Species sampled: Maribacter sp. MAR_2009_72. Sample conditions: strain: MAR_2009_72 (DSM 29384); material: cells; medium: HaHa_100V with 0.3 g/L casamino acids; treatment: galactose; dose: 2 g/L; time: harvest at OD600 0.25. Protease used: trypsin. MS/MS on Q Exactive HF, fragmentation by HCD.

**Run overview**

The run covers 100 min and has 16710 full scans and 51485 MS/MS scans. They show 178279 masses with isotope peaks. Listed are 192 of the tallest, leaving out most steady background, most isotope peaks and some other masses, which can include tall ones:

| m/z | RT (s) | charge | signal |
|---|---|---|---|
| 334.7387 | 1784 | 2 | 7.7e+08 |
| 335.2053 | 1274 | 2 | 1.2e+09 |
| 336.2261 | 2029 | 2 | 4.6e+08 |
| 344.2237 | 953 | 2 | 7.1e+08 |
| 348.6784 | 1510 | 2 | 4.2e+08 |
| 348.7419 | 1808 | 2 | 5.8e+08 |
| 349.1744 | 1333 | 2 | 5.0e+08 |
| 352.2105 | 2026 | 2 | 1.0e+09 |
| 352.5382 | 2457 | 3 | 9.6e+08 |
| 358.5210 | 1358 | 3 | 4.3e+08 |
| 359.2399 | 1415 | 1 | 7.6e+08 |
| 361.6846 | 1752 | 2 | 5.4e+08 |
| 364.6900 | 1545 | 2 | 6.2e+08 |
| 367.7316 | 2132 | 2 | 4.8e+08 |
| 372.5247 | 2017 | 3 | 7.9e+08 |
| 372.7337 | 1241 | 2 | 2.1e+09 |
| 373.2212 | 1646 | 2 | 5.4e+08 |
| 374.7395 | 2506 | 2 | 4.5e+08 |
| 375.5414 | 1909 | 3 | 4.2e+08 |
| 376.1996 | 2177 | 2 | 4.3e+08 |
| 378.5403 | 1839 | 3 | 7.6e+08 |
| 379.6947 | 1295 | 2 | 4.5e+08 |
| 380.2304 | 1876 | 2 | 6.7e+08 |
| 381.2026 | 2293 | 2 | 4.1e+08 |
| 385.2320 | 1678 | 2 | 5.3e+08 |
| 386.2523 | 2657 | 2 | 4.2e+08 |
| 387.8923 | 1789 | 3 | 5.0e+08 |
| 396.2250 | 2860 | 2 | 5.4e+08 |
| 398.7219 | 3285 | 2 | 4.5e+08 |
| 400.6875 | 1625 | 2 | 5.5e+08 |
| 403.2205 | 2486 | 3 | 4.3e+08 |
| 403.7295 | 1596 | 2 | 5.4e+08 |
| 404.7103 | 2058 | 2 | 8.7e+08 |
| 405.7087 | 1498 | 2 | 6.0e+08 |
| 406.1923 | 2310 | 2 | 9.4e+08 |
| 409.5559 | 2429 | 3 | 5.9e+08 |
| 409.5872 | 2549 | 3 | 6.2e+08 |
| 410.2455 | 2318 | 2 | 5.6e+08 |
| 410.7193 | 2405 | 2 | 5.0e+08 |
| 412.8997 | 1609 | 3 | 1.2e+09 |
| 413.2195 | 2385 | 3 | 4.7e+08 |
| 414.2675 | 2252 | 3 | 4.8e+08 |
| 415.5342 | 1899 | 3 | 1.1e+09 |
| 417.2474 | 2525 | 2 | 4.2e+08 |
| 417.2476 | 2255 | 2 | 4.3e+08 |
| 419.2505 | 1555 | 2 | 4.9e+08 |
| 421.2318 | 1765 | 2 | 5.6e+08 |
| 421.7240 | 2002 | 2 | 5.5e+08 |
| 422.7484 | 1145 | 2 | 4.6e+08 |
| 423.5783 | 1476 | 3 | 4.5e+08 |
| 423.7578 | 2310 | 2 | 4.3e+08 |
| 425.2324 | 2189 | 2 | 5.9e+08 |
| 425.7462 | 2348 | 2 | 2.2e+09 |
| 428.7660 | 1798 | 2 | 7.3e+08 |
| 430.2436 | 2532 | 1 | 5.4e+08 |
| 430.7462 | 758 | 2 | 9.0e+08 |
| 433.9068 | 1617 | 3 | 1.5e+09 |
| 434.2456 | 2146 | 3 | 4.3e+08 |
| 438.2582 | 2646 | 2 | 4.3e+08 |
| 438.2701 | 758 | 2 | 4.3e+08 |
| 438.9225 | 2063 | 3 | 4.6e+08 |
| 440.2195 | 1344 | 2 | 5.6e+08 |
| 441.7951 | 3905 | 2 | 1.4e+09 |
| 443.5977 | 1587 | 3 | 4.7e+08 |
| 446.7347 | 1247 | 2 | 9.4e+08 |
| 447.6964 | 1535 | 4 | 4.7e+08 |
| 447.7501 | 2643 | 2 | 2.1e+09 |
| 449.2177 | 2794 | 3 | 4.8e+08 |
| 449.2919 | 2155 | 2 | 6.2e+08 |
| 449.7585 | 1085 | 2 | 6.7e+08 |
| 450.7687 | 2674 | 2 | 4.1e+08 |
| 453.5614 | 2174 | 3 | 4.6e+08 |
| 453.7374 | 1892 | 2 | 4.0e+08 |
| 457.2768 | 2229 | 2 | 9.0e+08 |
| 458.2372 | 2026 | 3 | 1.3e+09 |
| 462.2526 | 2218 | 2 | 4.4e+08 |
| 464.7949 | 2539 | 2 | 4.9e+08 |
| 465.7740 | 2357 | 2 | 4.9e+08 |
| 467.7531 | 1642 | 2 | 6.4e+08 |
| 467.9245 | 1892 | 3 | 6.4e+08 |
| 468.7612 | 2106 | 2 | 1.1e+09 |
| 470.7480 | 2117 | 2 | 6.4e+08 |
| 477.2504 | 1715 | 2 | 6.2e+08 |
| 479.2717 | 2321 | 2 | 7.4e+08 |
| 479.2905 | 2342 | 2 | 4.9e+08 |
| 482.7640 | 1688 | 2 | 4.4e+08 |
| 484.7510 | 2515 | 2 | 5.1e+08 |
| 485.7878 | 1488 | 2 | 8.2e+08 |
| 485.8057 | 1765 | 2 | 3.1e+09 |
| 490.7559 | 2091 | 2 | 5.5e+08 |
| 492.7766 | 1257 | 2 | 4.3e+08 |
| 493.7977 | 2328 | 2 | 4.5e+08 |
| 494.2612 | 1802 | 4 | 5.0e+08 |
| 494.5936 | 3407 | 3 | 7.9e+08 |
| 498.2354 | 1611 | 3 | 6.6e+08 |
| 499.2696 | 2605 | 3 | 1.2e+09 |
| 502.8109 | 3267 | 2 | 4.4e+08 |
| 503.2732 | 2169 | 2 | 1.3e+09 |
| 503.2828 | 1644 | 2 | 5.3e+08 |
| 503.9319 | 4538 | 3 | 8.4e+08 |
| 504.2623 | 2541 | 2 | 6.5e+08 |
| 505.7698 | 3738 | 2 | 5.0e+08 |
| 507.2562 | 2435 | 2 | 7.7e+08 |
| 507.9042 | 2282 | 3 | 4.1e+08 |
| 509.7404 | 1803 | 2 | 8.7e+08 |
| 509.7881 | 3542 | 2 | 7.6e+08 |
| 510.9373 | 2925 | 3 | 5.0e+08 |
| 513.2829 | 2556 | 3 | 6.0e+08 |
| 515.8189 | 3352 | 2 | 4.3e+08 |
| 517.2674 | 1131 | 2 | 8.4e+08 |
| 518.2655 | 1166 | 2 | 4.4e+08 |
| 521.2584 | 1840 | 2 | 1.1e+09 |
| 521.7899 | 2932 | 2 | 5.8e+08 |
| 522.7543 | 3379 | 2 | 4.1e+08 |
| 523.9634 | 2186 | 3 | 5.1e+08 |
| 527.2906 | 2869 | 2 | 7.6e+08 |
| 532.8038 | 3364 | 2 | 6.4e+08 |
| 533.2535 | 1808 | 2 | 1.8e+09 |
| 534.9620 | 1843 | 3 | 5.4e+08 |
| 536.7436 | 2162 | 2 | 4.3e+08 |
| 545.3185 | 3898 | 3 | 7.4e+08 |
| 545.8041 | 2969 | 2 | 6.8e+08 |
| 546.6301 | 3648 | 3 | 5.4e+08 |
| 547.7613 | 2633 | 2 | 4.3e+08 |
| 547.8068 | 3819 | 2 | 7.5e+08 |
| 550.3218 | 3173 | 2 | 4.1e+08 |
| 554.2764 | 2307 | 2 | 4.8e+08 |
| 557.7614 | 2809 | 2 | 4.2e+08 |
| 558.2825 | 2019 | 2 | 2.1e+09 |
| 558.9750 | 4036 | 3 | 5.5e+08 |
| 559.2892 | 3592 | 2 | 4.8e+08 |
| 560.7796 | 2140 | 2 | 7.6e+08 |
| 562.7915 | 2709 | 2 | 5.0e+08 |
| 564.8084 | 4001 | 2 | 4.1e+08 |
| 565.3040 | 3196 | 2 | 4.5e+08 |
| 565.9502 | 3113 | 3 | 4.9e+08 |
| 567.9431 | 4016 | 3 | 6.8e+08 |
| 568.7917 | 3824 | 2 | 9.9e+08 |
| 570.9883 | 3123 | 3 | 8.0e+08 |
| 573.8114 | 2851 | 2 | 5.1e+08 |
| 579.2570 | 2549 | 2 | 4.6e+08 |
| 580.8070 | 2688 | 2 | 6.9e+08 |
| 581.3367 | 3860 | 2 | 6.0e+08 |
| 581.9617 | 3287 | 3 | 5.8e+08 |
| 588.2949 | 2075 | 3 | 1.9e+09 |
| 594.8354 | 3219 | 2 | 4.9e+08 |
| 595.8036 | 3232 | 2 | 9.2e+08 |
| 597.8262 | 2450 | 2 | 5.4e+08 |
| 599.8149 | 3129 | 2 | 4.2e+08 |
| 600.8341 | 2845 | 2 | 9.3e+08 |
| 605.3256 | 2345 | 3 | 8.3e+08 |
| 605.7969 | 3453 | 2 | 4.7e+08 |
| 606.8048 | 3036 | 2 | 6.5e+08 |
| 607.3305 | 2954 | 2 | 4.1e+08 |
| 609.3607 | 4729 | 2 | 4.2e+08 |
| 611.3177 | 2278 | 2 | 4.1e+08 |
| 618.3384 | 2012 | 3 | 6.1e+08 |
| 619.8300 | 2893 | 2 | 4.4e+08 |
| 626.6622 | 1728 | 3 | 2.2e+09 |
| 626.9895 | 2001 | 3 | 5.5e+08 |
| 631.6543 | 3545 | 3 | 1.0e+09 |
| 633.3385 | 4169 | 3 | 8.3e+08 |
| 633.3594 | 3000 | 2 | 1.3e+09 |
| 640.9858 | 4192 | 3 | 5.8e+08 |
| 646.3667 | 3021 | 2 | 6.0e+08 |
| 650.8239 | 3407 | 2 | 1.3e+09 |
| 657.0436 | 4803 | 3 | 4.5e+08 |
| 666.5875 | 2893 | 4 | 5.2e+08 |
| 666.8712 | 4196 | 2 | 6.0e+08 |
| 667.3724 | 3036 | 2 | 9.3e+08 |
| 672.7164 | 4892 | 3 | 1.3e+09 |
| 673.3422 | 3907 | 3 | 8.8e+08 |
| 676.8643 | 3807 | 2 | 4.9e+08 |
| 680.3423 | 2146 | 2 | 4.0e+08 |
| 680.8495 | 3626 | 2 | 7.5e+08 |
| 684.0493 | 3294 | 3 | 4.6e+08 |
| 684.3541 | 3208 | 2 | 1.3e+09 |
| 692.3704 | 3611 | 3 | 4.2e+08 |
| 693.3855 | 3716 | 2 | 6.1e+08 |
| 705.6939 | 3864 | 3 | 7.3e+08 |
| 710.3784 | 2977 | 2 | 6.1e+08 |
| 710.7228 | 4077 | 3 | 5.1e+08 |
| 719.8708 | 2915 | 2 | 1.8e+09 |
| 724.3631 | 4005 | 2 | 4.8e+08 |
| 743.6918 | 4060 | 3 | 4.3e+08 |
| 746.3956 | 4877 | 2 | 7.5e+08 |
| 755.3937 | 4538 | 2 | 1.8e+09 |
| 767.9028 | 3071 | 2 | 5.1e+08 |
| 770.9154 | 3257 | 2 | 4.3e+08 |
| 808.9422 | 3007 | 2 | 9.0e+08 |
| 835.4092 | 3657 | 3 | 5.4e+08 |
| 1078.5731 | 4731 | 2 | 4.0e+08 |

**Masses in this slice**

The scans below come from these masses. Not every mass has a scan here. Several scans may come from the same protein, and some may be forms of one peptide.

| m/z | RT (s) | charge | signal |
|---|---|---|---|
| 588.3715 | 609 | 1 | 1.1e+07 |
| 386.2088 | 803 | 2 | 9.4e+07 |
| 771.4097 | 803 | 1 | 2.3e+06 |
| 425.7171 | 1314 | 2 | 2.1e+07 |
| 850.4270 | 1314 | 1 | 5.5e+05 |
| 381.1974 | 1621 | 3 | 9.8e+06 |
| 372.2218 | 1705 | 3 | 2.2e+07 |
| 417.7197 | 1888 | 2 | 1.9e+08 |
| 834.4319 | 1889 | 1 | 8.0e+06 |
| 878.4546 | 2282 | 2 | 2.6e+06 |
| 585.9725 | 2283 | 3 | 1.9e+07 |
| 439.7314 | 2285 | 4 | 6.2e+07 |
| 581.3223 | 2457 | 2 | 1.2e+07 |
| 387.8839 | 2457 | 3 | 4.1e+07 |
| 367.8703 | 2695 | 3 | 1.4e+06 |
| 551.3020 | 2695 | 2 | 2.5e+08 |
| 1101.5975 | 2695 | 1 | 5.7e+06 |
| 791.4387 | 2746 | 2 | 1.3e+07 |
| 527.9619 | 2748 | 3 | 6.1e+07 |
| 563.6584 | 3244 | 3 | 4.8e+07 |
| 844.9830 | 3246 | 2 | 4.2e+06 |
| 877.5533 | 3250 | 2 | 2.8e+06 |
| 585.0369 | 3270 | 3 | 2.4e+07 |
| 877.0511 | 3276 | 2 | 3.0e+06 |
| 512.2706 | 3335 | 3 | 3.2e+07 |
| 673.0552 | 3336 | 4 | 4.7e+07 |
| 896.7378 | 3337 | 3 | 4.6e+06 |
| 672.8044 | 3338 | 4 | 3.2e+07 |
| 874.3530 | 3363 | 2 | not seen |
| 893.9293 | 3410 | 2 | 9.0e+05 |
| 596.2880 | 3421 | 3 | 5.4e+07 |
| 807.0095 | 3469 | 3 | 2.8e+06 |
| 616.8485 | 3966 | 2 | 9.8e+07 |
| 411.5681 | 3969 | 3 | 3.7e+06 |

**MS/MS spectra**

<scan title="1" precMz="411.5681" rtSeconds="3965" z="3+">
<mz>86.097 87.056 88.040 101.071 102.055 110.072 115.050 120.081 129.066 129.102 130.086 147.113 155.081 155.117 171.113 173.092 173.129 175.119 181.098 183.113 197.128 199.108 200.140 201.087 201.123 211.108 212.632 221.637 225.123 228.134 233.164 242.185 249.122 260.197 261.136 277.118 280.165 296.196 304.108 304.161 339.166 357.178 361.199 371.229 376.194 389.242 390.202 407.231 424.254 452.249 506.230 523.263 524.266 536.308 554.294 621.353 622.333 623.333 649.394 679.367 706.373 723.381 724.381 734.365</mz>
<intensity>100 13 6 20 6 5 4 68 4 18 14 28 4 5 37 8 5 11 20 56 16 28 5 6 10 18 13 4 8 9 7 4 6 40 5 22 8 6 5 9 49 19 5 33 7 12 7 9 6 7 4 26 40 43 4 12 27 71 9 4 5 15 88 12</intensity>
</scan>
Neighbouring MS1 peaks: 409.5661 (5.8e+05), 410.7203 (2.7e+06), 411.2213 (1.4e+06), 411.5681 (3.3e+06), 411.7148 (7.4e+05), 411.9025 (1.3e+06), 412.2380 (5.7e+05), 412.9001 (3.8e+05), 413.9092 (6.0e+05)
Call: EVQINIFEIK
Certainty: 99%
Next best: nothing close
Fragment ions:
  86.097 L/I immonium
  87.056 N immonium
  101.071 Q immonium
  102.055 a1
  120.081 F immonium
  129.102 y1-H2O
  130.086 y1-NH3
  147.113 y1
  201.123 a2
  211.108 b2-H2O
  242.185 y2-H2O
  260.197 y2
  339.166 b3-H2O
  357.178 b3
  371.229 y3-H2O
  389.242 y3
  390.202 int. IFE
  452.249 b4-H2O
  536.308 y4
  649.394 y5

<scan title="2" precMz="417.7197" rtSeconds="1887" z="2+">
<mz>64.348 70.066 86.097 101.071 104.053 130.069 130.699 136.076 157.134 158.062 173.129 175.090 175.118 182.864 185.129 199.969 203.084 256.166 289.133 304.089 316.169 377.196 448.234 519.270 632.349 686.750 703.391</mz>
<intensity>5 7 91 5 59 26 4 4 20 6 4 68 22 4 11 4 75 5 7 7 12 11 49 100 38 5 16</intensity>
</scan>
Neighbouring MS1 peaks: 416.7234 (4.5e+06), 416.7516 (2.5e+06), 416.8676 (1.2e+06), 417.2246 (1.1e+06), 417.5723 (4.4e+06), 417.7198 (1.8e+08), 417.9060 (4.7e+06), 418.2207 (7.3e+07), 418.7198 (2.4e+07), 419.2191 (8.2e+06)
Call: MAIAAAMR
Certainty: 99%
Next best: nothing close
Fragment ions:
  86.097 L/I immonium
  104.053 M immonium
  157.134 int. AI-CO
  175.090 a2
  175.118 y1
  185.129 int. AI
  203.084 b2
  256.166 int. AIA
  289.133 y2-NH3
  316.169 b3
  377.196 y3
  448.234 y4
  519.270 y5
  632.349 y6
  703.391 y7

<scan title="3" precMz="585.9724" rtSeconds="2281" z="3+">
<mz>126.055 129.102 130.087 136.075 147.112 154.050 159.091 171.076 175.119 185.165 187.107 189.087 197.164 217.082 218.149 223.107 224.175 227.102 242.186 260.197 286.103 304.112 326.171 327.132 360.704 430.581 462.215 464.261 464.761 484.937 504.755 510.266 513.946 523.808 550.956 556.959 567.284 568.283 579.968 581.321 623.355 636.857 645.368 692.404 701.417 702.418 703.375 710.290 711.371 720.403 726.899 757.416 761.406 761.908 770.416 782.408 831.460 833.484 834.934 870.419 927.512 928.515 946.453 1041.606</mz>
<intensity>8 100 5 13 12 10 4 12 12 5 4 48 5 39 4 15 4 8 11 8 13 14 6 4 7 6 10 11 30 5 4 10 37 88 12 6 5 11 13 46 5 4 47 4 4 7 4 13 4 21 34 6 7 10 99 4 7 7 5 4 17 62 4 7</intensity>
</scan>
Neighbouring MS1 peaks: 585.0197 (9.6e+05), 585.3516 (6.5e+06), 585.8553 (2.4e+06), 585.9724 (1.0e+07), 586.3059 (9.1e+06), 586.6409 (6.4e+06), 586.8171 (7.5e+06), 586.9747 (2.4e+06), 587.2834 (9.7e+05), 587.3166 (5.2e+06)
Call: SESYKDGRIPLSTFR
Certainty: 99%
Next best: nothing close
Fragment ions:
  136.075 Y immonium
  175.119 y1
  189.087 a2
  217.082 b2
  286.103 b3-H2O
  304.112 b3
  360.704 y6(2+)
  462.215 b8(2+)
  484.937 y12(3+)
  510.266 y4
  513.946 y13(3+)
  523.808 y9(2+)
  556.959 y14(3+)
  567.284 b10(2+)
  579.968 precursor-H2O(3+)
  581.321 y10(2+)
  623.355 y5
  636.857 y11-NH3(2+)
  645.368 y11(2+)
  703.375 y6-NH3
  720.403 y6
  726.899 y12(2+)
  761.406 y13-H2O(2+)
  761.908 y13-NH3(2+)
  770.416 y13(2+)
  833.484 y7
  834.934 y14(2+)

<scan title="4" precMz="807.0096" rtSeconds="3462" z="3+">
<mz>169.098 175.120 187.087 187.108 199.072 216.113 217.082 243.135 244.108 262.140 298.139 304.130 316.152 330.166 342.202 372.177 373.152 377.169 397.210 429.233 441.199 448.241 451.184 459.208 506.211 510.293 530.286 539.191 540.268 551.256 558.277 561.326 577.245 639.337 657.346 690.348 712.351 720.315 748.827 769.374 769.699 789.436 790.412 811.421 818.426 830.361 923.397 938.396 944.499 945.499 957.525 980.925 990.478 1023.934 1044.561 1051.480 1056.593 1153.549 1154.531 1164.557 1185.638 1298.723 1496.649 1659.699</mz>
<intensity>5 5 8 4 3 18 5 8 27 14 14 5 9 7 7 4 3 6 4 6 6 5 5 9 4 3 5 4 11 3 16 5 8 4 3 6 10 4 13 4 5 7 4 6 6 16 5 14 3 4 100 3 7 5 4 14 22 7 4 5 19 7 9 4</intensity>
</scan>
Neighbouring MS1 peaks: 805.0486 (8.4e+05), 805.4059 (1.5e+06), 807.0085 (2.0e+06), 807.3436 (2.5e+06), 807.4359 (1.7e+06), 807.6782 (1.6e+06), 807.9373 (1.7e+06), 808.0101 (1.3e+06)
Call: GWESNWYGGNDYGDKLAEDDK
Certainty: 99%
Next best: nothing close
Fragment ions:
  216.113 a2
  244.108 b2
  262.140 y2
  373.152 b3
  377.169 y3
  506.211 y4
  577.245 y5
  720.315 y13(2+)
  748.827 y14(2+)
  818.426 y7
  830.361 y15(2+)
  923.397 y16(2+)
  990.478 y9
  1023.934 y18(2+)
  1153.549 y10
  1496.649 y14
  1659.699 y15

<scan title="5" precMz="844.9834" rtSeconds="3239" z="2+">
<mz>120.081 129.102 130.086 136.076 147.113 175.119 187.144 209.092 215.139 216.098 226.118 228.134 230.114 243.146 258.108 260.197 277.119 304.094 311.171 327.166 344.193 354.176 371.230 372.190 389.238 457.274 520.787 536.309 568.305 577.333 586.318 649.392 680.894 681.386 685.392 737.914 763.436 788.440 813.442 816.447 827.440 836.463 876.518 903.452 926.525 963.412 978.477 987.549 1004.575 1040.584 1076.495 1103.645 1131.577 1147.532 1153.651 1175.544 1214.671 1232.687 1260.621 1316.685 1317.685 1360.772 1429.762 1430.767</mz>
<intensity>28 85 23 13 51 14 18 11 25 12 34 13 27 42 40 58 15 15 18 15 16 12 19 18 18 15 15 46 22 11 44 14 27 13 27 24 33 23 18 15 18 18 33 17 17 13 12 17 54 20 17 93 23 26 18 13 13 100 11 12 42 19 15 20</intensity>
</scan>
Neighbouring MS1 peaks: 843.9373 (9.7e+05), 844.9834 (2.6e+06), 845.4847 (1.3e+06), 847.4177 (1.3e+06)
Relative to scan 1, the neutral mass is about 456.27 Da heavier. Recurring here: that scan's y1, y2, y3, y4 and y5. Moved by the same mass: that scan's b3 to 813.442 (b7 here).
Call: ITNKEVQINIFEIK
Certainty: 99%
Next best: nothing close
Fragment ions:
  120.081 F immonium
  129.102 y1-H2O
  130.086 y1-NH3
  147.113 y1
  187.144 a2
  215.139 b2
  216.098 int. TN
  228.134 int. VQ
  243.146 int. NK
  260.197 y2
  277.119 int. FE
  311.171 b3-H2O
  344.193 int. TNK
  354.176 int. NKE-H2O
  371.230 y3-H2O
  372.190 int. NKE
  389.238 y3
  457.274 b4
  520.787 b9(2+)
  536.309 y4
  568.305 b5-H2O
  577.333 b10(2+)
  586.318 b5
  649.392 y5
  680.894 y11(2+)
  685.392 b6
  737.914 y12(2+)
  763.436 y6
  788.440 y13(2+)
  813.442 b7
  836.463 precursor-NH3(2+)
  876.518 y7
  926.525 b8
  987.549 y8-NH3
  1004.575 y8
  1040.584 b9
  1103.645 y9
  1153.651 b10
  1214.671 y10-H2O
  1232.687 y10
  1360.772 y11
  1429.762 b12
  1430.767 b12 13C

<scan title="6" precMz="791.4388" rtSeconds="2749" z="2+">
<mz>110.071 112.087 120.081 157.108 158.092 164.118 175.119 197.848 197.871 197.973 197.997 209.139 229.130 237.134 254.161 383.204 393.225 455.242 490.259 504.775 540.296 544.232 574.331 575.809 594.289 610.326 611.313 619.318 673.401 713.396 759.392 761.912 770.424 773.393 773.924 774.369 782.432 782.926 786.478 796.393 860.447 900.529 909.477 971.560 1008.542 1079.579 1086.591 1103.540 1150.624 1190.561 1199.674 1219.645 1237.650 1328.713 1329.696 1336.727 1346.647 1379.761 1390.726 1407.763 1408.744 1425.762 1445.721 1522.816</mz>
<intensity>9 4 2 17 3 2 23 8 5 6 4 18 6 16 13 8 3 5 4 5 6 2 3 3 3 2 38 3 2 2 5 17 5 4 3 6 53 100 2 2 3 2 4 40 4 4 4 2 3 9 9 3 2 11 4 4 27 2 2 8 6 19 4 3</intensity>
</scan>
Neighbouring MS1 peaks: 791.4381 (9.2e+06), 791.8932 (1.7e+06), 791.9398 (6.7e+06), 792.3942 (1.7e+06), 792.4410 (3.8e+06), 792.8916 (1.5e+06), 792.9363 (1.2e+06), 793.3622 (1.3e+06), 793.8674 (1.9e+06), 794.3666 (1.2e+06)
Call: RPELDANLVAASVAR
Certainty: 99%
Next best: nothing close
Fragment ions:
  112.087 R-NH3 immonium
  157.108 y1-H2O
  158.092 y1-NH3
  175.119 y1
  229.130 y2-NH3
  237.134 b2-NH3
  254.161 b2
  383.204 b3
  455.242 b8(2+)
  504.775 b9(2+)
  540.296 b10(2+)
  574.331 y6
  575.809 b11(2+)
  594.289 b5-NH3
  610.326 b12-H2O(2+)
  611.313 b5
  619.318 b12(2+)
  673.401 y7
  713.396 y14(2+)
  782.432 precursor-H2O(2+)
  782.926 precursor-NH3(2+)
  786.478 y8
  796.393 b7
  900.529 y9
  909.477 b8
  971.560 y10
  1008.542 b9
  1079.579 b10
  1086.591 y11
  1150.624 b11
  1199.674 y12
  1219.645 b12-H2O
  1237.650 b12
  1328.713 y13
  1336.727 b13
  1379.761 a14
  1390.726 b14-NH3
  1407.763 b14
  1408.744 y14-NH3
  1425.762 y14

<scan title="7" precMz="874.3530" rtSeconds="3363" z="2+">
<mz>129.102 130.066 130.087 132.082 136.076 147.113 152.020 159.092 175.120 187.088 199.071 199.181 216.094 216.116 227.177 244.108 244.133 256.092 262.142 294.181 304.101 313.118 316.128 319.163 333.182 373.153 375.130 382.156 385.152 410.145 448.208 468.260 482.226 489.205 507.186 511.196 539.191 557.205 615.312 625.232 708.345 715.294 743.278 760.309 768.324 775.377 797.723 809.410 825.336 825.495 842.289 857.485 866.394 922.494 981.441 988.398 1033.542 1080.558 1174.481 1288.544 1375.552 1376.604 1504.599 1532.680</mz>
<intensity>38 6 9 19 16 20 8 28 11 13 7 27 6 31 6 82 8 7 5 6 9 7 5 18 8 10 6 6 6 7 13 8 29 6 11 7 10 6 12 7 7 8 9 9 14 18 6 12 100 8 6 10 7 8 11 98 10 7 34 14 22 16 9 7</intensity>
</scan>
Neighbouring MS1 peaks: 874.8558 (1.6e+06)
Compared with scan 4, the neutral mass is about 671.32 Da lighter. Shared peaks include scan 4's b2, b3 and y2. Moved by the same mass: scan 4's y7 to 147.113 (y1 here), y9 to 319.163 (y3 here), y10 to 482.226 (y4 here), y14 to 825.336 (y8 here), y15 to 988.398 (y9 here).
Call: GWESNWYGGNDYGDK
Certainty: 99%
Next best: nothing close
Fragment ions:
  129.102 y1-H2O
  130.087 y1-NH3
  136.076 Y immonium
  147.113 y1
  159.092 W immonium
  216.116 a2
  244.108 b2
  244.133 y2-H2O
  262.142 y2
  316.128 int. WE
  319.163 y3
  373.153 b3
  482.226 y4
  557.205 b5-NH3
  743.278 b6-NH3
  760.309 b6
  768.324 y7
  825.336 y8
  988.398 y9
  1174.481 y10
  1288.544 y11
  1375.552 y12
  1504.599 y13

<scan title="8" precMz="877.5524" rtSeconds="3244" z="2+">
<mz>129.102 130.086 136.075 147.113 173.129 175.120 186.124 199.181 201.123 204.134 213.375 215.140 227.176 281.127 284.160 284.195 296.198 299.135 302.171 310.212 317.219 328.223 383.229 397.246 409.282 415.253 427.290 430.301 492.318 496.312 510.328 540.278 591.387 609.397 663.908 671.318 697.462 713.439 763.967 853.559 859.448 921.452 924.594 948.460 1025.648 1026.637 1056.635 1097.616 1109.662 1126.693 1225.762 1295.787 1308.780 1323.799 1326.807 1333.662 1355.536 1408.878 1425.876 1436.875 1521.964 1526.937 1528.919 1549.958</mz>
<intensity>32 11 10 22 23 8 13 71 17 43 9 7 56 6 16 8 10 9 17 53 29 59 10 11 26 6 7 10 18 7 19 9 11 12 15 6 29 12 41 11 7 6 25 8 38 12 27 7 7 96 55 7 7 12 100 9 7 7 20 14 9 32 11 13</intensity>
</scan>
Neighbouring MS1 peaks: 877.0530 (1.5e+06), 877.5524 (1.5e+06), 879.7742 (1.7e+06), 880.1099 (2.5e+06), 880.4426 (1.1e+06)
Call: LITVTVTTARPGIIIGK as its M+1 isotope
Certainty: 99%
Next best: nothing close
Fragment ions:
  129.102 y1-H2O
  130.086 y1-NH3
  147.113 y1
  173.129 int. TV-CO
  186.124 y2-H2O
  199.181 a2
  201.123 int. TV
  204.134 y2
  215.140 int. IT
  227.176 b2
  284.160 int. TVT-H2O
  284.195 int. GII
  302.171 int. TVT
  310.212 b3-H2O
  317.219 y3
  328.223 b3
  409.282 b4-H2O
  415.253 int. ITVT
  427.290 b4
  430.301 y4
  510.328 b5-H2O
  609.397 b6-H2O
  663.908 y13(2+)
  697.462 y7
  713.439 y14(2+)
  763.967 y15(2+)
  853.559 y8
  924.594 y9
  1025.648 y10
  1056.635 b10
  1109.662 y11-NH3
  1126.693 y11
  1225.762 y12
  1308.780 y13-H2O
  1323.799 b13
  1326.807 y13
  1408.878 a14
  1425.876 y14
  1436.875 b14
  1521.964 a15
  1526.937 y15
  1549.958 b15

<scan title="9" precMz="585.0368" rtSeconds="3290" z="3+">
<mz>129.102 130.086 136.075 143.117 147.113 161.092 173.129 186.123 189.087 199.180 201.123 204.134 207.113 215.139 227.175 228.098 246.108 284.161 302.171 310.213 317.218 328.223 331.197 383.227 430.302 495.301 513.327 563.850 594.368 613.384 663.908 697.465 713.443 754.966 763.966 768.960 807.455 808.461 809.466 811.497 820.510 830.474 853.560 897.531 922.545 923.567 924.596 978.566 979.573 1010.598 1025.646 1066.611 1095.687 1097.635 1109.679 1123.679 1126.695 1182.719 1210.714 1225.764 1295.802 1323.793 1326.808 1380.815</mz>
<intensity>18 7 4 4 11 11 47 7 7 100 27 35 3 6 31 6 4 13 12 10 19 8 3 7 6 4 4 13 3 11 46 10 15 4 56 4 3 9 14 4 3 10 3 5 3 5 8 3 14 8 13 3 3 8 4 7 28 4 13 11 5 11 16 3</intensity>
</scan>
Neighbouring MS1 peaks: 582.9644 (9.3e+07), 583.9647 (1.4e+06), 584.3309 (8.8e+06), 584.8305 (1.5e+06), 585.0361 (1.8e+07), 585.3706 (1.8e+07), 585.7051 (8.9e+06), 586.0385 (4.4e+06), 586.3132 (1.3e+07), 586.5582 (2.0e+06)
Call: LITVTVTTARPGIIIGK
Certainty: 99%
Next best: nothing close
Fragment ions:
  129.102 y1-H2O
  130.086 y1-NH3
  147.113 y1
  173.129 int. TV-CO
  186.123 y2-H2O
  199.180 a2
  201.123 int. TV
  204.134 y2
  215.139 int. IT
  227.175 b2
  284.161 int. TVT-H2O
  302.171 int. TVT
  310.213 b3-H2O
  317.218 y3
  328.223 b3
  430.302 y4
  513.327 y10(2+)
  563.850 y11(2+)
  613.384 y12(2+)
  663.908 y13(2+)
  697.465 y7
  713.443 y14(2+)
  754.966 y15-H2O(2+)
  763.966 y15(2+)
  811.497 b8-H2O
  820.510 y16(2+)
  853.560 y8
  924.596 y9
  1025.646 y10
  1126.695 y11
  1182.719 a12
  1210.714 b12
  1225.764 y12
  1295.802 a13
  1323.793 b13
  1326.808 y13

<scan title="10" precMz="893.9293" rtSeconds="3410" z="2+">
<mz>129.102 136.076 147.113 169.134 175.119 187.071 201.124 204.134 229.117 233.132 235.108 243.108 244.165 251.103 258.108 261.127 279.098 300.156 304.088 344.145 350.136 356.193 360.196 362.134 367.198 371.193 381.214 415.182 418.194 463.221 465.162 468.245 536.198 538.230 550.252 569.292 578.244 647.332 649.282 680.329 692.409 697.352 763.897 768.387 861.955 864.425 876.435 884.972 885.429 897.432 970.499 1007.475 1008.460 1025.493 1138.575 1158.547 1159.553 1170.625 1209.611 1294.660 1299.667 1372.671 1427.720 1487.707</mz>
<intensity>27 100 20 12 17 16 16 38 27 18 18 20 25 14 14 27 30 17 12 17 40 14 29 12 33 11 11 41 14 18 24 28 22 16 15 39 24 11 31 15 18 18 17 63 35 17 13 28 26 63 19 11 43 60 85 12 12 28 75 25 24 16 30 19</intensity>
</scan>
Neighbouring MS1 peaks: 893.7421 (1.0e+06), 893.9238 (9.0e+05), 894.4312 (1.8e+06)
Call: ADIDYALQEAQTTYGK
Certainty: 99%
Next best: nothing close
Fragment ions:
  129.102 y1-H2O
  136.076 Y immonium
  147.113 y1
  187.071 b2
  201.124 int. DI-CO
  204.134 y2
  229.117 int. DI
  235.108 int. YA
  251.103 int. DY-CO
  258.108 int. QE
  279.098 int. DY
  300.156 b3
  344.145 int. DID
  350.136 int. DYA
  367.198 y3
  371.193 int. LQE
  415.182 b4
  463.221 int. IDYA
  468.245 y4
  550.252 a5
  569.292 y5
  578.244 b5
  649.282 b6
  680.329 y6-NH3
  697.352 y6
  768.387 y7
  897.432 y8
  1007.475 y9-H2O
  1008.460 y9-NH3
  1025.493 y9
  1138.575 y10
  1209.611 y11
  1372.671 y12
  1487.707 y13

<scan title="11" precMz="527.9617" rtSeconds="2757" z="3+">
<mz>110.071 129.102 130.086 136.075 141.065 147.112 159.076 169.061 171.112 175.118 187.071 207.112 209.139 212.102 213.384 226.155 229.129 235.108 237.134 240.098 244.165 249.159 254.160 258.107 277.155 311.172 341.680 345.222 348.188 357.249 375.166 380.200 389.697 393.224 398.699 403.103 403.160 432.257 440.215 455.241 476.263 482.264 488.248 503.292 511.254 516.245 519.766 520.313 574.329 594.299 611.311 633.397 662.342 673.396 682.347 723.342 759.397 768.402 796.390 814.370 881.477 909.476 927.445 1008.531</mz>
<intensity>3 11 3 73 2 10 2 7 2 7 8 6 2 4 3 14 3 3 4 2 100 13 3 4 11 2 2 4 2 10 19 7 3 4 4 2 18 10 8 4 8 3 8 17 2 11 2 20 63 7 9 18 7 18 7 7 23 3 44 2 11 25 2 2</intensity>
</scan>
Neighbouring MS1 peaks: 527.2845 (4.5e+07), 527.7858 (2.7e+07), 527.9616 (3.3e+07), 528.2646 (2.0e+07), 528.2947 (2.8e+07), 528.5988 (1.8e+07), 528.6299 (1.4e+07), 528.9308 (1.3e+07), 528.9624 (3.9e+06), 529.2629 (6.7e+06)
The same neutral mass as scan 6, at another charge and at about the same time. The peaks in common include scan 6's b2, b5, b7, b8, b8(2+), y1, y6 and y7.
Call: RPELDANLVAASVAR
Certainty: 99%
Next best: nothing close
Fragment ions:
  175.118 y1
  229.129 y2-NH3
  237.134 b2-NH3
  254.160 b2
  341.680 b6(2+)
  345.222 y3
  389.697 b7-H2O(2+)
  398.699 b7(2+)
  432.257 y4
  455.241 b8(2+)
  503.292 y5
  574.329 y6
  611.311 b5
  673.396 y7
  682.347 b6
  796.390 b7
  881.477 a8
  909.476 b8

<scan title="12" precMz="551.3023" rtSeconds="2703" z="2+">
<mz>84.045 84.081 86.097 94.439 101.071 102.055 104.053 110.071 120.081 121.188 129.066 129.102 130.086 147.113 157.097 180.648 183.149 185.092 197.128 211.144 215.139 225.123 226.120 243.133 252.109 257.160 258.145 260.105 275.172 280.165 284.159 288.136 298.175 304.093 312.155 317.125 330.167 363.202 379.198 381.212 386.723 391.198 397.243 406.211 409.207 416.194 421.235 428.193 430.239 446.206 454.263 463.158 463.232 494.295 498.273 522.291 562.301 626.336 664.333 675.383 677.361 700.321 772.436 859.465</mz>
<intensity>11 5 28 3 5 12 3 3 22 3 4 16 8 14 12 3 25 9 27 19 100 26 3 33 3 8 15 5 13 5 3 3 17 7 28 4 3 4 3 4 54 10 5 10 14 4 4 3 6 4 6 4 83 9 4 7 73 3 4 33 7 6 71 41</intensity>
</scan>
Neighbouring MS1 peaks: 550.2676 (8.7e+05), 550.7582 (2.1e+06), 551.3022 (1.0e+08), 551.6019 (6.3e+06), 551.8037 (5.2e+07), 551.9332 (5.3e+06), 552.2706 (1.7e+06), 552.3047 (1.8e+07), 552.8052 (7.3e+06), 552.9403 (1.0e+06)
Call: ELSPLVGMQK
Certainty: 99%
Next best: nothing close
Fragment ions:
  84.045 E-H2O immonium
  84.081 K-NH3 immonium
  86.097 L/I immonium
  101.071 Q immonium
  102.055 a1
  104.053 M immonium
  129.102 y1-H2O
  130.086 y1-NH3
  147.113 y1
  157.097 int. VG
  183.149 int. PL-CO
  185.092 int. SP
  211.144 int. PL
  215.139 a2
  225.123 b2-H2O
  243.133 b2
  257.160 y2-H2O
  258.145 y2-NH3
  260.105 int. MQ
  275.172 y2
  280.165 int. LSP-H2O
  288.136 int. VGM
  298.175 int. LSP
  312.155 b3-H2O
  317.125 int. GMQ
  330.167 b3
  386.723 y7(2+)
  397.243 int. SPLV
  406.211 y3
  409.207 b4-H2O
  416.194 int. VGMQ
  421.235 y8-H2O(2+)
  430.239 y8(2+)
  446.206 y4-NH3
  463.232 y4
  498.273 int. PLVGM
  522.291 b5-H2O
  562.301 y5
  626.336 int. PLVGMQ
  675.383 y6
  772.436 y7
  859.465 y8

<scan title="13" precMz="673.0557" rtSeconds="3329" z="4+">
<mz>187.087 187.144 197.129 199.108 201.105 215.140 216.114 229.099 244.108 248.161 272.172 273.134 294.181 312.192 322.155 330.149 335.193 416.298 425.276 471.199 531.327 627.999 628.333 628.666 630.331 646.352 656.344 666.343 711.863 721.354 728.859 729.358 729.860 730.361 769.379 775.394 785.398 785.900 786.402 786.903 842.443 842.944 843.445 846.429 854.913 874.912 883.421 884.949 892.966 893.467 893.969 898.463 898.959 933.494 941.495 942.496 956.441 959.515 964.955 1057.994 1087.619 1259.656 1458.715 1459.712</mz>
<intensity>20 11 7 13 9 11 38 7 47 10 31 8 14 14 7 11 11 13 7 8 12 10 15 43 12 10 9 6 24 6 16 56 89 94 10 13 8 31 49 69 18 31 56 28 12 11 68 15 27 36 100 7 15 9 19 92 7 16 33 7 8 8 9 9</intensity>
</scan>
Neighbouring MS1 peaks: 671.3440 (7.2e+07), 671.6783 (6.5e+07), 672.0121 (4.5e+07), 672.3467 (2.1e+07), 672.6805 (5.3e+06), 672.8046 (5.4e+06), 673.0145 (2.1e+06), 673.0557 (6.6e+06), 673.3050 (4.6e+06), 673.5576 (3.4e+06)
Call: GWESNWYGGNDYGDKLAEDDKIR as its M+1 isotope
Certainty: 95%
Next best: nothing close
Fragment ions:
  216.114 a2
  244.108 b2
  416.298 y3
  531.327 y4
  630.331 y11(2+)
  646.352 y5
  711.863 y12(2+)
  769.379 y13(2+)
  775.394 y6
  846.429 y7
  854.913 y15(2+)
  874.912 y16-NH3(2+)
  883.421 y16(2+)
  942.496 y8-NH3
  956.441 y17-NH3(2+)
  959.515 y8
  964.955 y17(2+)
  1057.994 y18(2+)
  1087.619 y9
  1259.656 y11

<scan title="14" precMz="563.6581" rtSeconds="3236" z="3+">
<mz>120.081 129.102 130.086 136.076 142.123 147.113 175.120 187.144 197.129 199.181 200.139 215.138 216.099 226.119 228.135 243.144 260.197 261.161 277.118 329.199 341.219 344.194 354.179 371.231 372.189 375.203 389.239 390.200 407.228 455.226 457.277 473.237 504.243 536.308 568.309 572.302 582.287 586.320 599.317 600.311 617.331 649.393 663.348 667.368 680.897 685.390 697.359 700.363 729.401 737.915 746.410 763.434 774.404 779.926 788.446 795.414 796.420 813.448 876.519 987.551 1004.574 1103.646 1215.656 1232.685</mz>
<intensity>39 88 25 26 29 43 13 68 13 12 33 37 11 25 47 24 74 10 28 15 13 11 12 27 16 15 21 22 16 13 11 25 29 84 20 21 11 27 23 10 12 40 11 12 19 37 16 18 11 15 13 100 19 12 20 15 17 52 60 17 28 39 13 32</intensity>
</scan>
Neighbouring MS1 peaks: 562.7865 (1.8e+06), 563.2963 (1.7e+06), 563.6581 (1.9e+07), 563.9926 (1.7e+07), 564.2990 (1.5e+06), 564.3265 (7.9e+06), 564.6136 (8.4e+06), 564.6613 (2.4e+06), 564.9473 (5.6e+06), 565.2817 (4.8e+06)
The same neutral mass as scan 5, in a different charge state and at about the same time. The peaks in common include scan 5's y6, y7, y8, y9, y10, y11(2+), y12(2+) and y13(2+).
Call: ITNKEVQINIFEIK
Certainty: 99%
Next best: nothing close
Fragment ions:
  120.081 F immonium
  129.102 y1-H2O
  130.086 y1-NH3
  147.113 y1
  187.144 a2
  197.129 b2-H2O
  200.139 int. VQ-CO
  215.138 b2
  216.099 int. TN
  228.135 int. VQ
  243.144 int. NK
  260.197 y2
  261.161 int. IF
  277.118 int. FE
  341.219 int. VQI
  344.194 int. TNK
  354.179 int. NKE-H2O
  371.231 y3-H2O
  372.189 int. NKE
  375.203 int. NIF
  389.239 y3
  390.200 int. IFE
  407.228 b7(2+)
  457.277 b4
  473.237 int. TNKE
  504.243 int. NIFE
  536.308 y4
  568.309 b5-H2O
  586.320 b5
  649.393 y5
  680.897 y11(2+)
  685.390 b6
  729.401 y12-NH3(2+)
  737.915 y12(2+)
  746.410 y6-NH3
  763.434 y6
  779.926 y13-NH3(2+)
  788.446 y13(2+)
  796.420 b7-NH3
  813.448 b7
  876.519 y7
  987.551 y8-NH3
  1004.574 y8
  1103.646 y9
  1215.656 y10-NH3
  1232.685 y10

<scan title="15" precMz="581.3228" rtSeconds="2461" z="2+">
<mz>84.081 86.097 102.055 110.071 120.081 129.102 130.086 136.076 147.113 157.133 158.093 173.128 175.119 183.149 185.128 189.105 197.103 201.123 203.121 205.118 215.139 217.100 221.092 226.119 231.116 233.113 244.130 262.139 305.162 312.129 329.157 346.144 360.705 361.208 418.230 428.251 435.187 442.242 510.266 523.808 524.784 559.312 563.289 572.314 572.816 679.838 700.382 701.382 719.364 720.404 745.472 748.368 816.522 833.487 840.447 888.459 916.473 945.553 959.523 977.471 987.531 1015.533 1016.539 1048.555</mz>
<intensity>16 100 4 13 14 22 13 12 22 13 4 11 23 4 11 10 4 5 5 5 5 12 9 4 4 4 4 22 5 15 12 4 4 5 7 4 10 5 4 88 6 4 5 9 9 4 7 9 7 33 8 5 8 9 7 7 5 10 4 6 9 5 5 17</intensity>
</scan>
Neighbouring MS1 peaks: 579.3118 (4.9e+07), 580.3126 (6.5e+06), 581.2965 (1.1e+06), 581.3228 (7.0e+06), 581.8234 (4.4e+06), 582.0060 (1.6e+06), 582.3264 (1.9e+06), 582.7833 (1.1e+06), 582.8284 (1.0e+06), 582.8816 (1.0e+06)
Relative to scan 3, the neutral mass is about 594.26 Da lighter. Recurring here: that scan's y1, y4, y6, y6(2+), y7 and y9(2+).
Call: DGRIPLSTFR
Certainty: 99%
Next best: nothing close
Fragment ions:
  86.097 L/I immonium
  120.081 F immonium
  158.093 y1-NH3
  173.128 int. LS-CO
  175.119 y1
  201.123 int. LS
  305.162 y2-NH3
  312.129 b3-NH3
  329.157 b3
  360.705 y6(2+)
  442.242 b4
  510.266 y4
  523.808 y9(2+)
  572.314 precursor-H2O(2+)
  572.816 precursor-H2O(2+) 13C
  720.404 y6
  833.487 y7
  987.531 b9

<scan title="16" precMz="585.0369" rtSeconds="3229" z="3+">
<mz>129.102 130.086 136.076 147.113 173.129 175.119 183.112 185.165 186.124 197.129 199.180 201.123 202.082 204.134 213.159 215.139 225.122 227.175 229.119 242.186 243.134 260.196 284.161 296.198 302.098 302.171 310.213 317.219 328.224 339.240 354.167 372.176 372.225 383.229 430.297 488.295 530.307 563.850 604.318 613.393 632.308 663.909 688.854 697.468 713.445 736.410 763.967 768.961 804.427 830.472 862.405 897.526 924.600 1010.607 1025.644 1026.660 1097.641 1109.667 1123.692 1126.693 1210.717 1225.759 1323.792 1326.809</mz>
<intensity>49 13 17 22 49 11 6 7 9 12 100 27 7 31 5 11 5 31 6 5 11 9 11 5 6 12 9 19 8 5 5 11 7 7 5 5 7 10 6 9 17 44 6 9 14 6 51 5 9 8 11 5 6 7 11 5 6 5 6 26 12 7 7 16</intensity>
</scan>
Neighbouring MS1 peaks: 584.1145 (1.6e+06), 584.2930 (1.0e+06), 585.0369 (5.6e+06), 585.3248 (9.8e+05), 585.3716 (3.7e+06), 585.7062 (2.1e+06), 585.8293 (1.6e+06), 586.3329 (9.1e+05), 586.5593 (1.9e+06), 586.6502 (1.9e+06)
The same precursor as scan 9. Recurring here: that scan's y10, y11, y11(2+), y12, y13, y13(2+), y14(2+) and y15(2+).
Call: LITVTVTTARPGIIIGK
Certainty: 99%
Next best: nothing close
Fragment ions:
  129.102 y1-H2O
  130.086 y1-NH3
  147.113 y1
  173.129 int. TV-CO
  183.112 int. TV-H2O
  186.124 y2-H2O
  197.129 int. IT-H2O
  199.180 a2
  201.123 int. TV
  204.134 y2
  215.139 int. IT
  227.175 b2
  284.161 int. TVT-H2O
  302.171 int. TVT
  310.213 b3-H2O
  317.219 y3
  328.224 b3
  563.850 y11(2+)
  663.909 y13(2+)
  713.445 y14(2+)
  763.967 y15(2+)
  924.600 y9
  1025.644 y10
  1109.667 y11-NH3
  1126.693 y11
  1210.717 b12
  1225.759 y12
  1323.792 b13
  1326.809 y13

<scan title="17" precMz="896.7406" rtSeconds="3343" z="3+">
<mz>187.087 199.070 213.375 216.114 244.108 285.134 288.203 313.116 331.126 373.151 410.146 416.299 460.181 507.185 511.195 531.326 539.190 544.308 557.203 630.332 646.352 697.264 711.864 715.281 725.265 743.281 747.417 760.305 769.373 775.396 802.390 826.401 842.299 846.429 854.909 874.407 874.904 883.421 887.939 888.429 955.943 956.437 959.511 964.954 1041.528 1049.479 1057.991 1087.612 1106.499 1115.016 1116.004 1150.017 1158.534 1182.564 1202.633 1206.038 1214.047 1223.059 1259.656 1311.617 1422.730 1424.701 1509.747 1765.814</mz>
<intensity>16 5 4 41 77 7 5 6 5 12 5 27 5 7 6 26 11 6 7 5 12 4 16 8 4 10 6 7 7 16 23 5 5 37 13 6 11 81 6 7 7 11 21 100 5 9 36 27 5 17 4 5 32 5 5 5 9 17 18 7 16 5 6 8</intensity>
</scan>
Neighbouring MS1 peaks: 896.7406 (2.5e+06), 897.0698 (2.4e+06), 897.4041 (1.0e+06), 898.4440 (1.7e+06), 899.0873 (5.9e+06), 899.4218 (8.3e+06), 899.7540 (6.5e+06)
Against scan 4, this peptide measures about 269.19 Da heavier. The peaks in common include scan 4's b2 and b3. Moved by the same mass: scan 4's y2 to 531.326 (y4 here), y3 to 646.352 (y5 here), y4 to 775.396 (y6 here), y5 to 846.429 (y7 here), y7 to 1087.612 (y9 here).
Call: GWESNWYGGNDYGDKLAEDDKIR
Certainty: 99%
Next best: nothing close
Fragment ions:
  216.114 a2
  244.108 b2
  288.203 y2
  313.116 int. ESN-H2O
  331.126 int. ESN
  373.151 b3
  416.299 y3
  460.181 b4
  531.326 y4
  544.308 y9(2+)
  557.203 b5-NH3
  630.332 y11(2+)
  646.352 y5
  711.864 y12(2+)
  743.281 b6-NH3
  760.305 b6
  769.373 y13(2+)
  775.396 y6
  826.401 y14(2+)
  846.429 y7
  854.909 y15(2+)
  874.407 y16-H2O(2+)
  874.904 y16-NH3(2+)
  883.421 y16(2+)
  955.943 y17-H2O(2+)
  956.437 y17-NH3(2+)
  959.511 y8
  964.954 y17(2+)
  1049.479 y18-NH3(2+)
  1057.991 y18(2+)
  1087.612 y9
  1106.499 y19-NH3(2+)
  1115.016 y19(2+)
  1150.017 y20-NH3(2+)
  1158.534 y20(2+)
  1202.633 y10
  1214.047 y21-H2O(2+)
  1223.059 y21(2+)
  1259.656 y11
  1422.730 y12
  1765.814 y16

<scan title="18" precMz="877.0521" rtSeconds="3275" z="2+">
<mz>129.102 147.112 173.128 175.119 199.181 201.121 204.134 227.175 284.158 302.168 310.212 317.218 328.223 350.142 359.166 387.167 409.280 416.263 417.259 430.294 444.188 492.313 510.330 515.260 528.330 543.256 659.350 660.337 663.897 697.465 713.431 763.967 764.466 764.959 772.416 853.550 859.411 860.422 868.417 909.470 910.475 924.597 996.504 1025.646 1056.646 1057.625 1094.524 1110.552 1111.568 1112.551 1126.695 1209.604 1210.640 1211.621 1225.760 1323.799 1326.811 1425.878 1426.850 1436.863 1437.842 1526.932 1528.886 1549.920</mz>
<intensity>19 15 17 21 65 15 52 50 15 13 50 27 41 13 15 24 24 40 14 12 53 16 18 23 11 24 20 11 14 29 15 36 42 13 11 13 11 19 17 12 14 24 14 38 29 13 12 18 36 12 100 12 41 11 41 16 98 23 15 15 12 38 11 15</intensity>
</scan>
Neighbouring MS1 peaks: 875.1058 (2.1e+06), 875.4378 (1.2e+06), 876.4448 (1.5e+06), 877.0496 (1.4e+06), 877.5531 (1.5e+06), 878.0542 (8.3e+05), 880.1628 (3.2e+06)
The same neutral mass as scan 16, at another charge. The peaks in common include that scan's y2, y3, y9, y10, y11, y12, y13 and y15(2+).
Call: LITVTVTTARPGIIIGK
Certainty: 99%
Next best: nothing close
Fragment ions:
  129.102 y1-H2O
  147.112 y1
  173.128 int. TV-CO
  199.181 a2
  201.121 int. TV
  204.134 y2
  227.175 b2
  310.212 b3-H2O
  317.218 y3
  328.223 b3
  409.280 b4-H2O
  510.330 b5-H2O
  697.465 y7
  763.967 y15(2+)
  764.466 y15(2+) 13C
  924.597 y9
  1025.646 y10
  1056.646 b10
  1126.695 y11
  1225.760 y12
  1323.799 b13
  1326.811 y13
  1425.878 y14
  1526.932 y15

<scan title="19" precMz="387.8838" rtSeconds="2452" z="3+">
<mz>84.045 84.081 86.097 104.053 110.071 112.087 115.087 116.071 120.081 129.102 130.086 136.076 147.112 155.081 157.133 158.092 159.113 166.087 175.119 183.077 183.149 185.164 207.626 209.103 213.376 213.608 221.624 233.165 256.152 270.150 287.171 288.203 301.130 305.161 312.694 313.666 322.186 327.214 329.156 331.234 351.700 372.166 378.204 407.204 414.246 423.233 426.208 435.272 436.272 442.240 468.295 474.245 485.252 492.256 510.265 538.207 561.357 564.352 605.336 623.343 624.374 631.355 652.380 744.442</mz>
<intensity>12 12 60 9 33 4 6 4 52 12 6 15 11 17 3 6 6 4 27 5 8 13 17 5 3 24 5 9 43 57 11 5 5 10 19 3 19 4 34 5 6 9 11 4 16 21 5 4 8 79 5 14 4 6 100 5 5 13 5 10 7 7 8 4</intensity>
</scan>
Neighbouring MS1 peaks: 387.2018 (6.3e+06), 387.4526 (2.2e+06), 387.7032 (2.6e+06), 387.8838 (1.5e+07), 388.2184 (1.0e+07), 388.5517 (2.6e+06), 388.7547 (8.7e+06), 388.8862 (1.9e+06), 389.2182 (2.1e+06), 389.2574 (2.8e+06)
Same neutral mass as scan 15, at another charge and at about the same time. Recurring here: scan 15's b3, b4, y1 and y4.
Call: DGRIPLSTFR
Certainty: 99%
Next best: nothing close
Fragment ions:
  86.097 L/I immonium
  112.087 R-NH3 immonium
  120.081 F immonium
  158.092 y1-NH3
  175.119 y1
  221.624 b4(2+)
  270.150 b5(2+)
  305.161 y2-NH3
  322.186 y2
  327.214 int. GRI
  329.156 b3
  351.700 y6-H2O(2+)
  414.246 a4
  423.233 y3
  442.240 b4
  492.256 y4-H2O
  510.265 y4
  605.336 y5-H2O
  623.343 y5
  652.380 b6
Probable second peptide in the scan: EAMHSVFLYHAIK, 4+, precursor 387.20. Ions: y1 147.112, y3 331.234, y4 468.295, y5 631.355, y6 744.442

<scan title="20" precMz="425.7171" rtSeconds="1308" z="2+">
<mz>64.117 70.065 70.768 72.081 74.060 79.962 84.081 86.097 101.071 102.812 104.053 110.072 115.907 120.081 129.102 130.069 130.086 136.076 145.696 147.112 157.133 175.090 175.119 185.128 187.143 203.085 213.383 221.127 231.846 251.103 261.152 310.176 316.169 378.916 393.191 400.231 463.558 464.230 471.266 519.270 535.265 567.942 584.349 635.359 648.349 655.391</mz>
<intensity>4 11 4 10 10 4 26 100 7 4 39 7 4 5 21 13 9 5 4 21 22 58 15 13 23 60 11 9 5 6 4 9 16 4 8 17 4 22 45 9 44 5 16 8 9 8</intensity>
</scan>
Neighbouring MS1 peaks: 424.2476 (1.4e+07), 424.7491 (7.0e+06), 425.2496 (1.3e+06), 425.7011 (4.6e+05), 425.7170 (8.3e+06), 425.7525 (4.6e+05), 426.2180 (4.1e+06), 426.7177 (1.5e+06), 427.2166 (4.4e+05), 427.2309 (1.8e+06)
Compared with scan 2, this peptide measures about 15.99 Da heavier. The peaks in common include that scan's b2, b3 and y1. Moved by the same mass: scan 2's y3 to 393.191, y4 to 464.230, y5 to 535.265, y6 to 648.349.
Call: MAIAAAM(+15.99)R
Certainty: 99%
Next best: nothing close
Fragment ions:
  86.097 L/I immonium
  104.053 M immonium
  157.133 int. AI-CO
  175.090 a2
  175.119 y1
  185.128 int. AI
  203.085 b2
  316.169 b3
  393.191 y3
  400.231 y4-CH4SO
  464.230 y4
  471.266 y5-CH4SO
  535.265 y5
  584.349 y6-CH4SO
  648.349 y6
  655.391 y7-CH4SO

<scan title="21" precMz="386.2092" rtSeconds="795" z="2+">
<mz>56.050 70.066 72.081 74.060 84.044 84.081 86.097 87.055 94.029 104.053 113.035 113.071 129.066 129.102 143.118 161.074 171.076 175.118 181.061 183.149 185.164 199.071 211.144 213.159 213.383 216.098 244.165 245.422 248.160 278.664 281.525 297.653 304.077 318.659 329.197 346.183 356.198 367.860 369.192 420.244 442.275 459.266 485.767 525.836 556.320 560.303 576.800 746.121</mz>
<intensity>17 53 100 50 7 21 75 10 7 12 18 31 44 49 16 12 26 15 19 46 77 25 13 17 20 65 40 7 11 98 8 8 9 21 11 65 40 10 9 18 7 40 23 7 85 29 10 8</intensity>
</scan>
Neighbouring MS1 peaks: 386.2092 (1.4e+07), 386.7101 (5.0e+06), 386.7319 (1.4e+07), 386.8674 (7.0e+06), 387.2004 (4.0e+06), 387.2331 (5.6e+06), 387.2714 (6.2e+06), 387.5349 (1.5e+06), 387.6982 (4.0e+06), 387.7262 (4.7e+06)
Call: TNPIGNR
Certainty: 98%
Next best: nothing close
Fragment ions:
  70.066 P immonium
  74.060 a1
  86.097 L/I immonium
  87.055 N immonium
  175.118 y1
  183.149 int. PI-CO
  199.071 b2-NH3
  211.144 int. PI
  216.098 b2
  278.664 y5(2+)
  346.183 y3
  459.266 y4
  556.320 y5

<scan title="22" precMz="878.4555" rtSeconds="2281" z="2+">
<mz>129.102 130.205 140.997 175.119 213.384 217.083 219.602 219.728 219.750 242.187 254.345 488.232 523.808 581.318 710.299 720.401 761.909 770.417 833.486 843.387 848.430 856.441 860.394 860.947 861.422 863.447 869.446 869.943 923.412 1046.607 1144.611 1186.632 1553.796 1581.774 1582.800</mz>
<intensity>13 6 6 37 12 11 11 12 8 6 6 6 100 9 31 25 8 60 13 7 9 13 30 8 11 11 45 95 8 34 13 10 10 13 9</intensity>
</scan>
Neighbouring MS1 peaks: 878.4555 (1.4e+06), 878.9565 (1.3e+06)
The same neutral mass as scan 3, at another charge and at about the same time. Shared peaks include that scan's b2, y1, y6, y7, y9(2+), y10(2+) and y13(2+).
Call: SESYKDGRIPLSTFR
Certainty: 90%
Next best: nothing close
Fragment ions:
  175.119 y1
  217.083 b2
  523.808 y9(2+)
  581.318 y10(2+)
  710.299 b6
  720.401 y6
  761.909 y13-NH3(2+)
  770.417 y13(2+)
  833.486 y7
  869.446 precursor-H2O(2+)
  869.943 precursor-NH3(2+)
  923.412 b8
  1046.607 y9
  1144.611 y10-NH3
  1553.796 a14
  1581.774 b14

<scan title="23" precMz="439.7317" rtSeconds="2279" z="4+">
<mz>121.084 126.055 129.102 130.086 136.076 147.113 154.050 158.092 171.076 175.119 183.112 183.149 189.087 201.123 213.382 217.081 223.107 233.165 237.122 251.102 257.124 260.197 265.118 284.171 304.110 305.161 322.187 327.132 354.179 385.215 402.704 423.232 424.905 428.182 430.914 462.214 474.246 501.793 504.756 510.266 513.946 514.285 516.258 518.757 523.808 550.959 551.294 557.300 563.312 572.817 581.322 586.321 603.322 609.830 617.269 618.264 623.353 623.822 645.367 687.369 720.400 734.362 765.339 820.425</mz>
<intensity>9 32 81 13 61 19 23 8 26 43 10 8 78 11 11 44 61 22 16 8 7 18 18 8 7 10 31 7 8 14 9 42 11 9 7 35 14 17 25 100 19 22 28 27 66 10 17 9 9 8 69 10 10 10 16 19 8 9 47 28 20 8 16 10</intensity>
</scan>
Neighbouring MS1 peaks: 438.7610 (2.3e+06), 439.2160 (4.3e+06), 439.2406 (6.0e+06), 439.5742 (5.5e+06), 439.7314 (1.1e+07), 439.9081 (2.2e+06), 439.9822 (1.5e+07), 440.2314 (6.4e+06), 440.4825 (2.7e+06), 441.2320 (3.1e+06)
The same neutral mass as scan 22, at another charge and at about the same time. Shared peaks include that scan's b2, y1, y6, y9(2+) and y10(2+).
Call: SESYKDGRIPLSTFR
Certainty: 99%
Next best: nothing close
Fragment ions:
  136.076 Y immonium
  158.092 y1-NH3
  175.119 y1
  183.112 int. LS-H2O
  189.087 a2
  201.123 int. LS
  217.081 b2
  223.107 int. SY-CO
  251.102 int. SY
  304.110 b3
  305.161 y2-NH3
  322.187 y2
  423.232 y3
  462.214 b8(2+)
  510.266 y4
  513.946 y13(3+)
  514.285 y13(3+) 13C
  518.757 b9(2+)
  523.808 y9(2+)
  581.322 y10(2+)
  623.353 y5
  623.822 b11(2+)
  645.367 y11(2+)
  720.400 y6

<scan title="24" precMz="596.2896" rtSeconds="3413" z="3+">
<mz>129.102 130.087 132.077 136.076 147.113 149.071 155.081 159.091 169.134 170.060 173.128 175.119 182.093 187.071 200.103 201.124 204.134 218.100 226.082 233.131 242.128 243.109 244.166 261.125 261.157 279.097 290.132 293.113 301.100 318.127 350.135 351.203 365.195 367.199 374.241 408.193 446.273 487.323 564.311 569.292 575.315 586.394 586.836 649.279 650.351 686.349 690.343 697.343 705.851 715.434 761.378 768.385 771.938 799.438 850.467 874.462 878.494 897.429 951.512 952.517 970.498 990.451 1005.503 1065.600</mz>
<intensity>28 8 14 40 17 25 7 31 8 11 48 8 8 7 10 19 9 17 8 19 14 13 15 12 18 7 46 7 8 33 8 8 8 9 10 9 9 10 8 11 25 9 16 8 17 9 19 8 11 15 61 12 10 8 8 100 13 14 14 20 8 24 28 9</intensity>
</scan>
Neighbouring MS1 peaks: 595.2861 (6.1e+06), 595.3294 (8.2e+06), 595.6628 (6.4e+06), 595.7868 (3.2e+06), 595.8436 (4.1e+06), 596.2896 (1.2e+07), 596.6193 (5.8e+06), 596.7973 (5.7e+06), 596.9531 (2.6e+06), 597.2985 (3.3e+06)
Same neutral mass as scan 10, at another charge and at about the same time. Shared peaks include scan 10's b6, y1, y2, y3, y5, y6, y7 and y8.
Call: ADIDYALQEAQTTYGK
Certainty: 90%
Next best: nothing close
Fragment ions:
  129.102 y1-H2O
  130.087 y1-NH3
  136.076 Y immonium
  147.113 y1
  187.071 b2
  204.134 y2
  367.199 y3
  569.292 y5
  649.279 b6
  697.343 y6
  768.385 y7
  897.429 y8

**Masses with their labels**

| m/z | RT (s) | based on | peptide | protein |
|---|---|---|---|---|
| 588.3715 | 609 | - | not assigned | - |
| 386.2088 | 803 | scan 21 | TNPIGNR | rpsC |
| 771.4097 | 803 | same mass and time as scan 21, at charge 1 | TNPIGNR | rpsC |
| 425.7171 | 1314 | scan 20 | MAIAAAM(+15.99)R | rpsC |
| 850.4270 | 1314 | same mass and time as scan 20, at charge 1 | MAIAAAM(+15.99)R | rpsC |
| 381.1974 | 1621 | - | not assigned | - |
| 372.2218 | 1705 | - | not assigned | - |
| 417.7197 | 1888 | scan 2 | MAIAAAMR | rpsC |
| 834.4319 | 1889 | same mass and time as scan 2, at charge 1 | MAIAAAMR | rpsC |
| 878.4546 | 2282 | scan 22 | SESYKDGRIPLSTFR | rpsC |
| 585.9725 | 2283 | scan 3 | SESYKDGRIPLSTFR | rpsC |
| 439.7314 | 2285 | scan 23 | SESYKDGRIPLSTFR | rpsC |
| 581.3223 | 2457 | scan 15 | DGRIPLSTFR | rpsC |
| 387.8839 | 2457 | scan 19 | DGRIPLSTFR | rpsC |
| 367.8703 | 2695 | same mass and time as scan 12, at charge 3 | ELSPLVGMQK | rpsC |
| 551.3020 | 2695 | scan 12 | ELSPLVGMQK | rpsC |
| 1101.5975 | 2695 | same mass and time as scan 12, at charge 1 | ELSPLVGMQK | rpsC |
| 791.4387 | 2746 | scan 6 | RPELDANLVAASVAR | rpsC |
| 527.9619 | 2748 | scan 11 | RPELDANLVAASVAR | rpsC |
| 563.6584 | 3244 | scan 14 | ITNKEVQINIFEIK | rpsC |
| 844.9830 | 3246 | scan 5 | ITNKEVQINIFEIK | rpsC |
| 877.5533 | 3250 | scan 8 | LITVTVTTARPGIIIGK as its M+1 isotope | rpsC |
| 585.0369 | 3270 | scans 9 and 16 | LITVTVTTARPGIIIGK | rpsC |
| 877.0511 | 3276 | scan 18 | LITVTVTTARPGIIIGK | rpsC |
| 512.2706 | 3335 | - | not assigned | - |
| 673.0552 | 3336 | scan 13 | GWESNWYGGNDYGDKLAEDDKIR as its M+1 isotope | rpsC |
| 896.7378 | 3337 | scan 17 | GWESNWYGGNDYGDKLAEDDKIR | rpsC |
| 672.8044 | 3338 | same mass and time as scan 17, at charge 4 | GWESNWYGGNDYGDKLAEDDKIR | rpsC |
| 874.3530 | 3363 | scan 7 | GWESNWYGGNDYGDK | rpsC |
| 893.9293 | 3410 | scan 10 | ADIDYALQEAQTTYGK | rpsC |
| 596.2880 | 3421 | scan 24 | ADIDYALQEAQTTYGK | rpsC |
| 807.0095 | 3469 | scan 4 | GWESNWYGGNDYGDKLAEDDK | rpsC |
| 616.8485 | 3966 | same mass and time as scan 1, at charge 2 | EVQINIFEIK | rpsC |
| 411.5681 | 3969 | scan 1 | EVQINIFEIK | rpsC |

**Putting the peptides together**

- Scans 1, 2, 3, 4, 5, 6, 7, 8, 9, 10, 11, 12, 13, 14, 15, 16, 17, 18, 19, 20, 21, 22, 23 and 24: 13 peptides of Small ribosomal subunit protein uS3 (rpsC, A0A1H4N9W7, Maribacter dokdonensis). These scans cover residues 5-11, 17-39, 62-78, 93-121, 135-142, 164-194 and 211-220 of its 238 residues.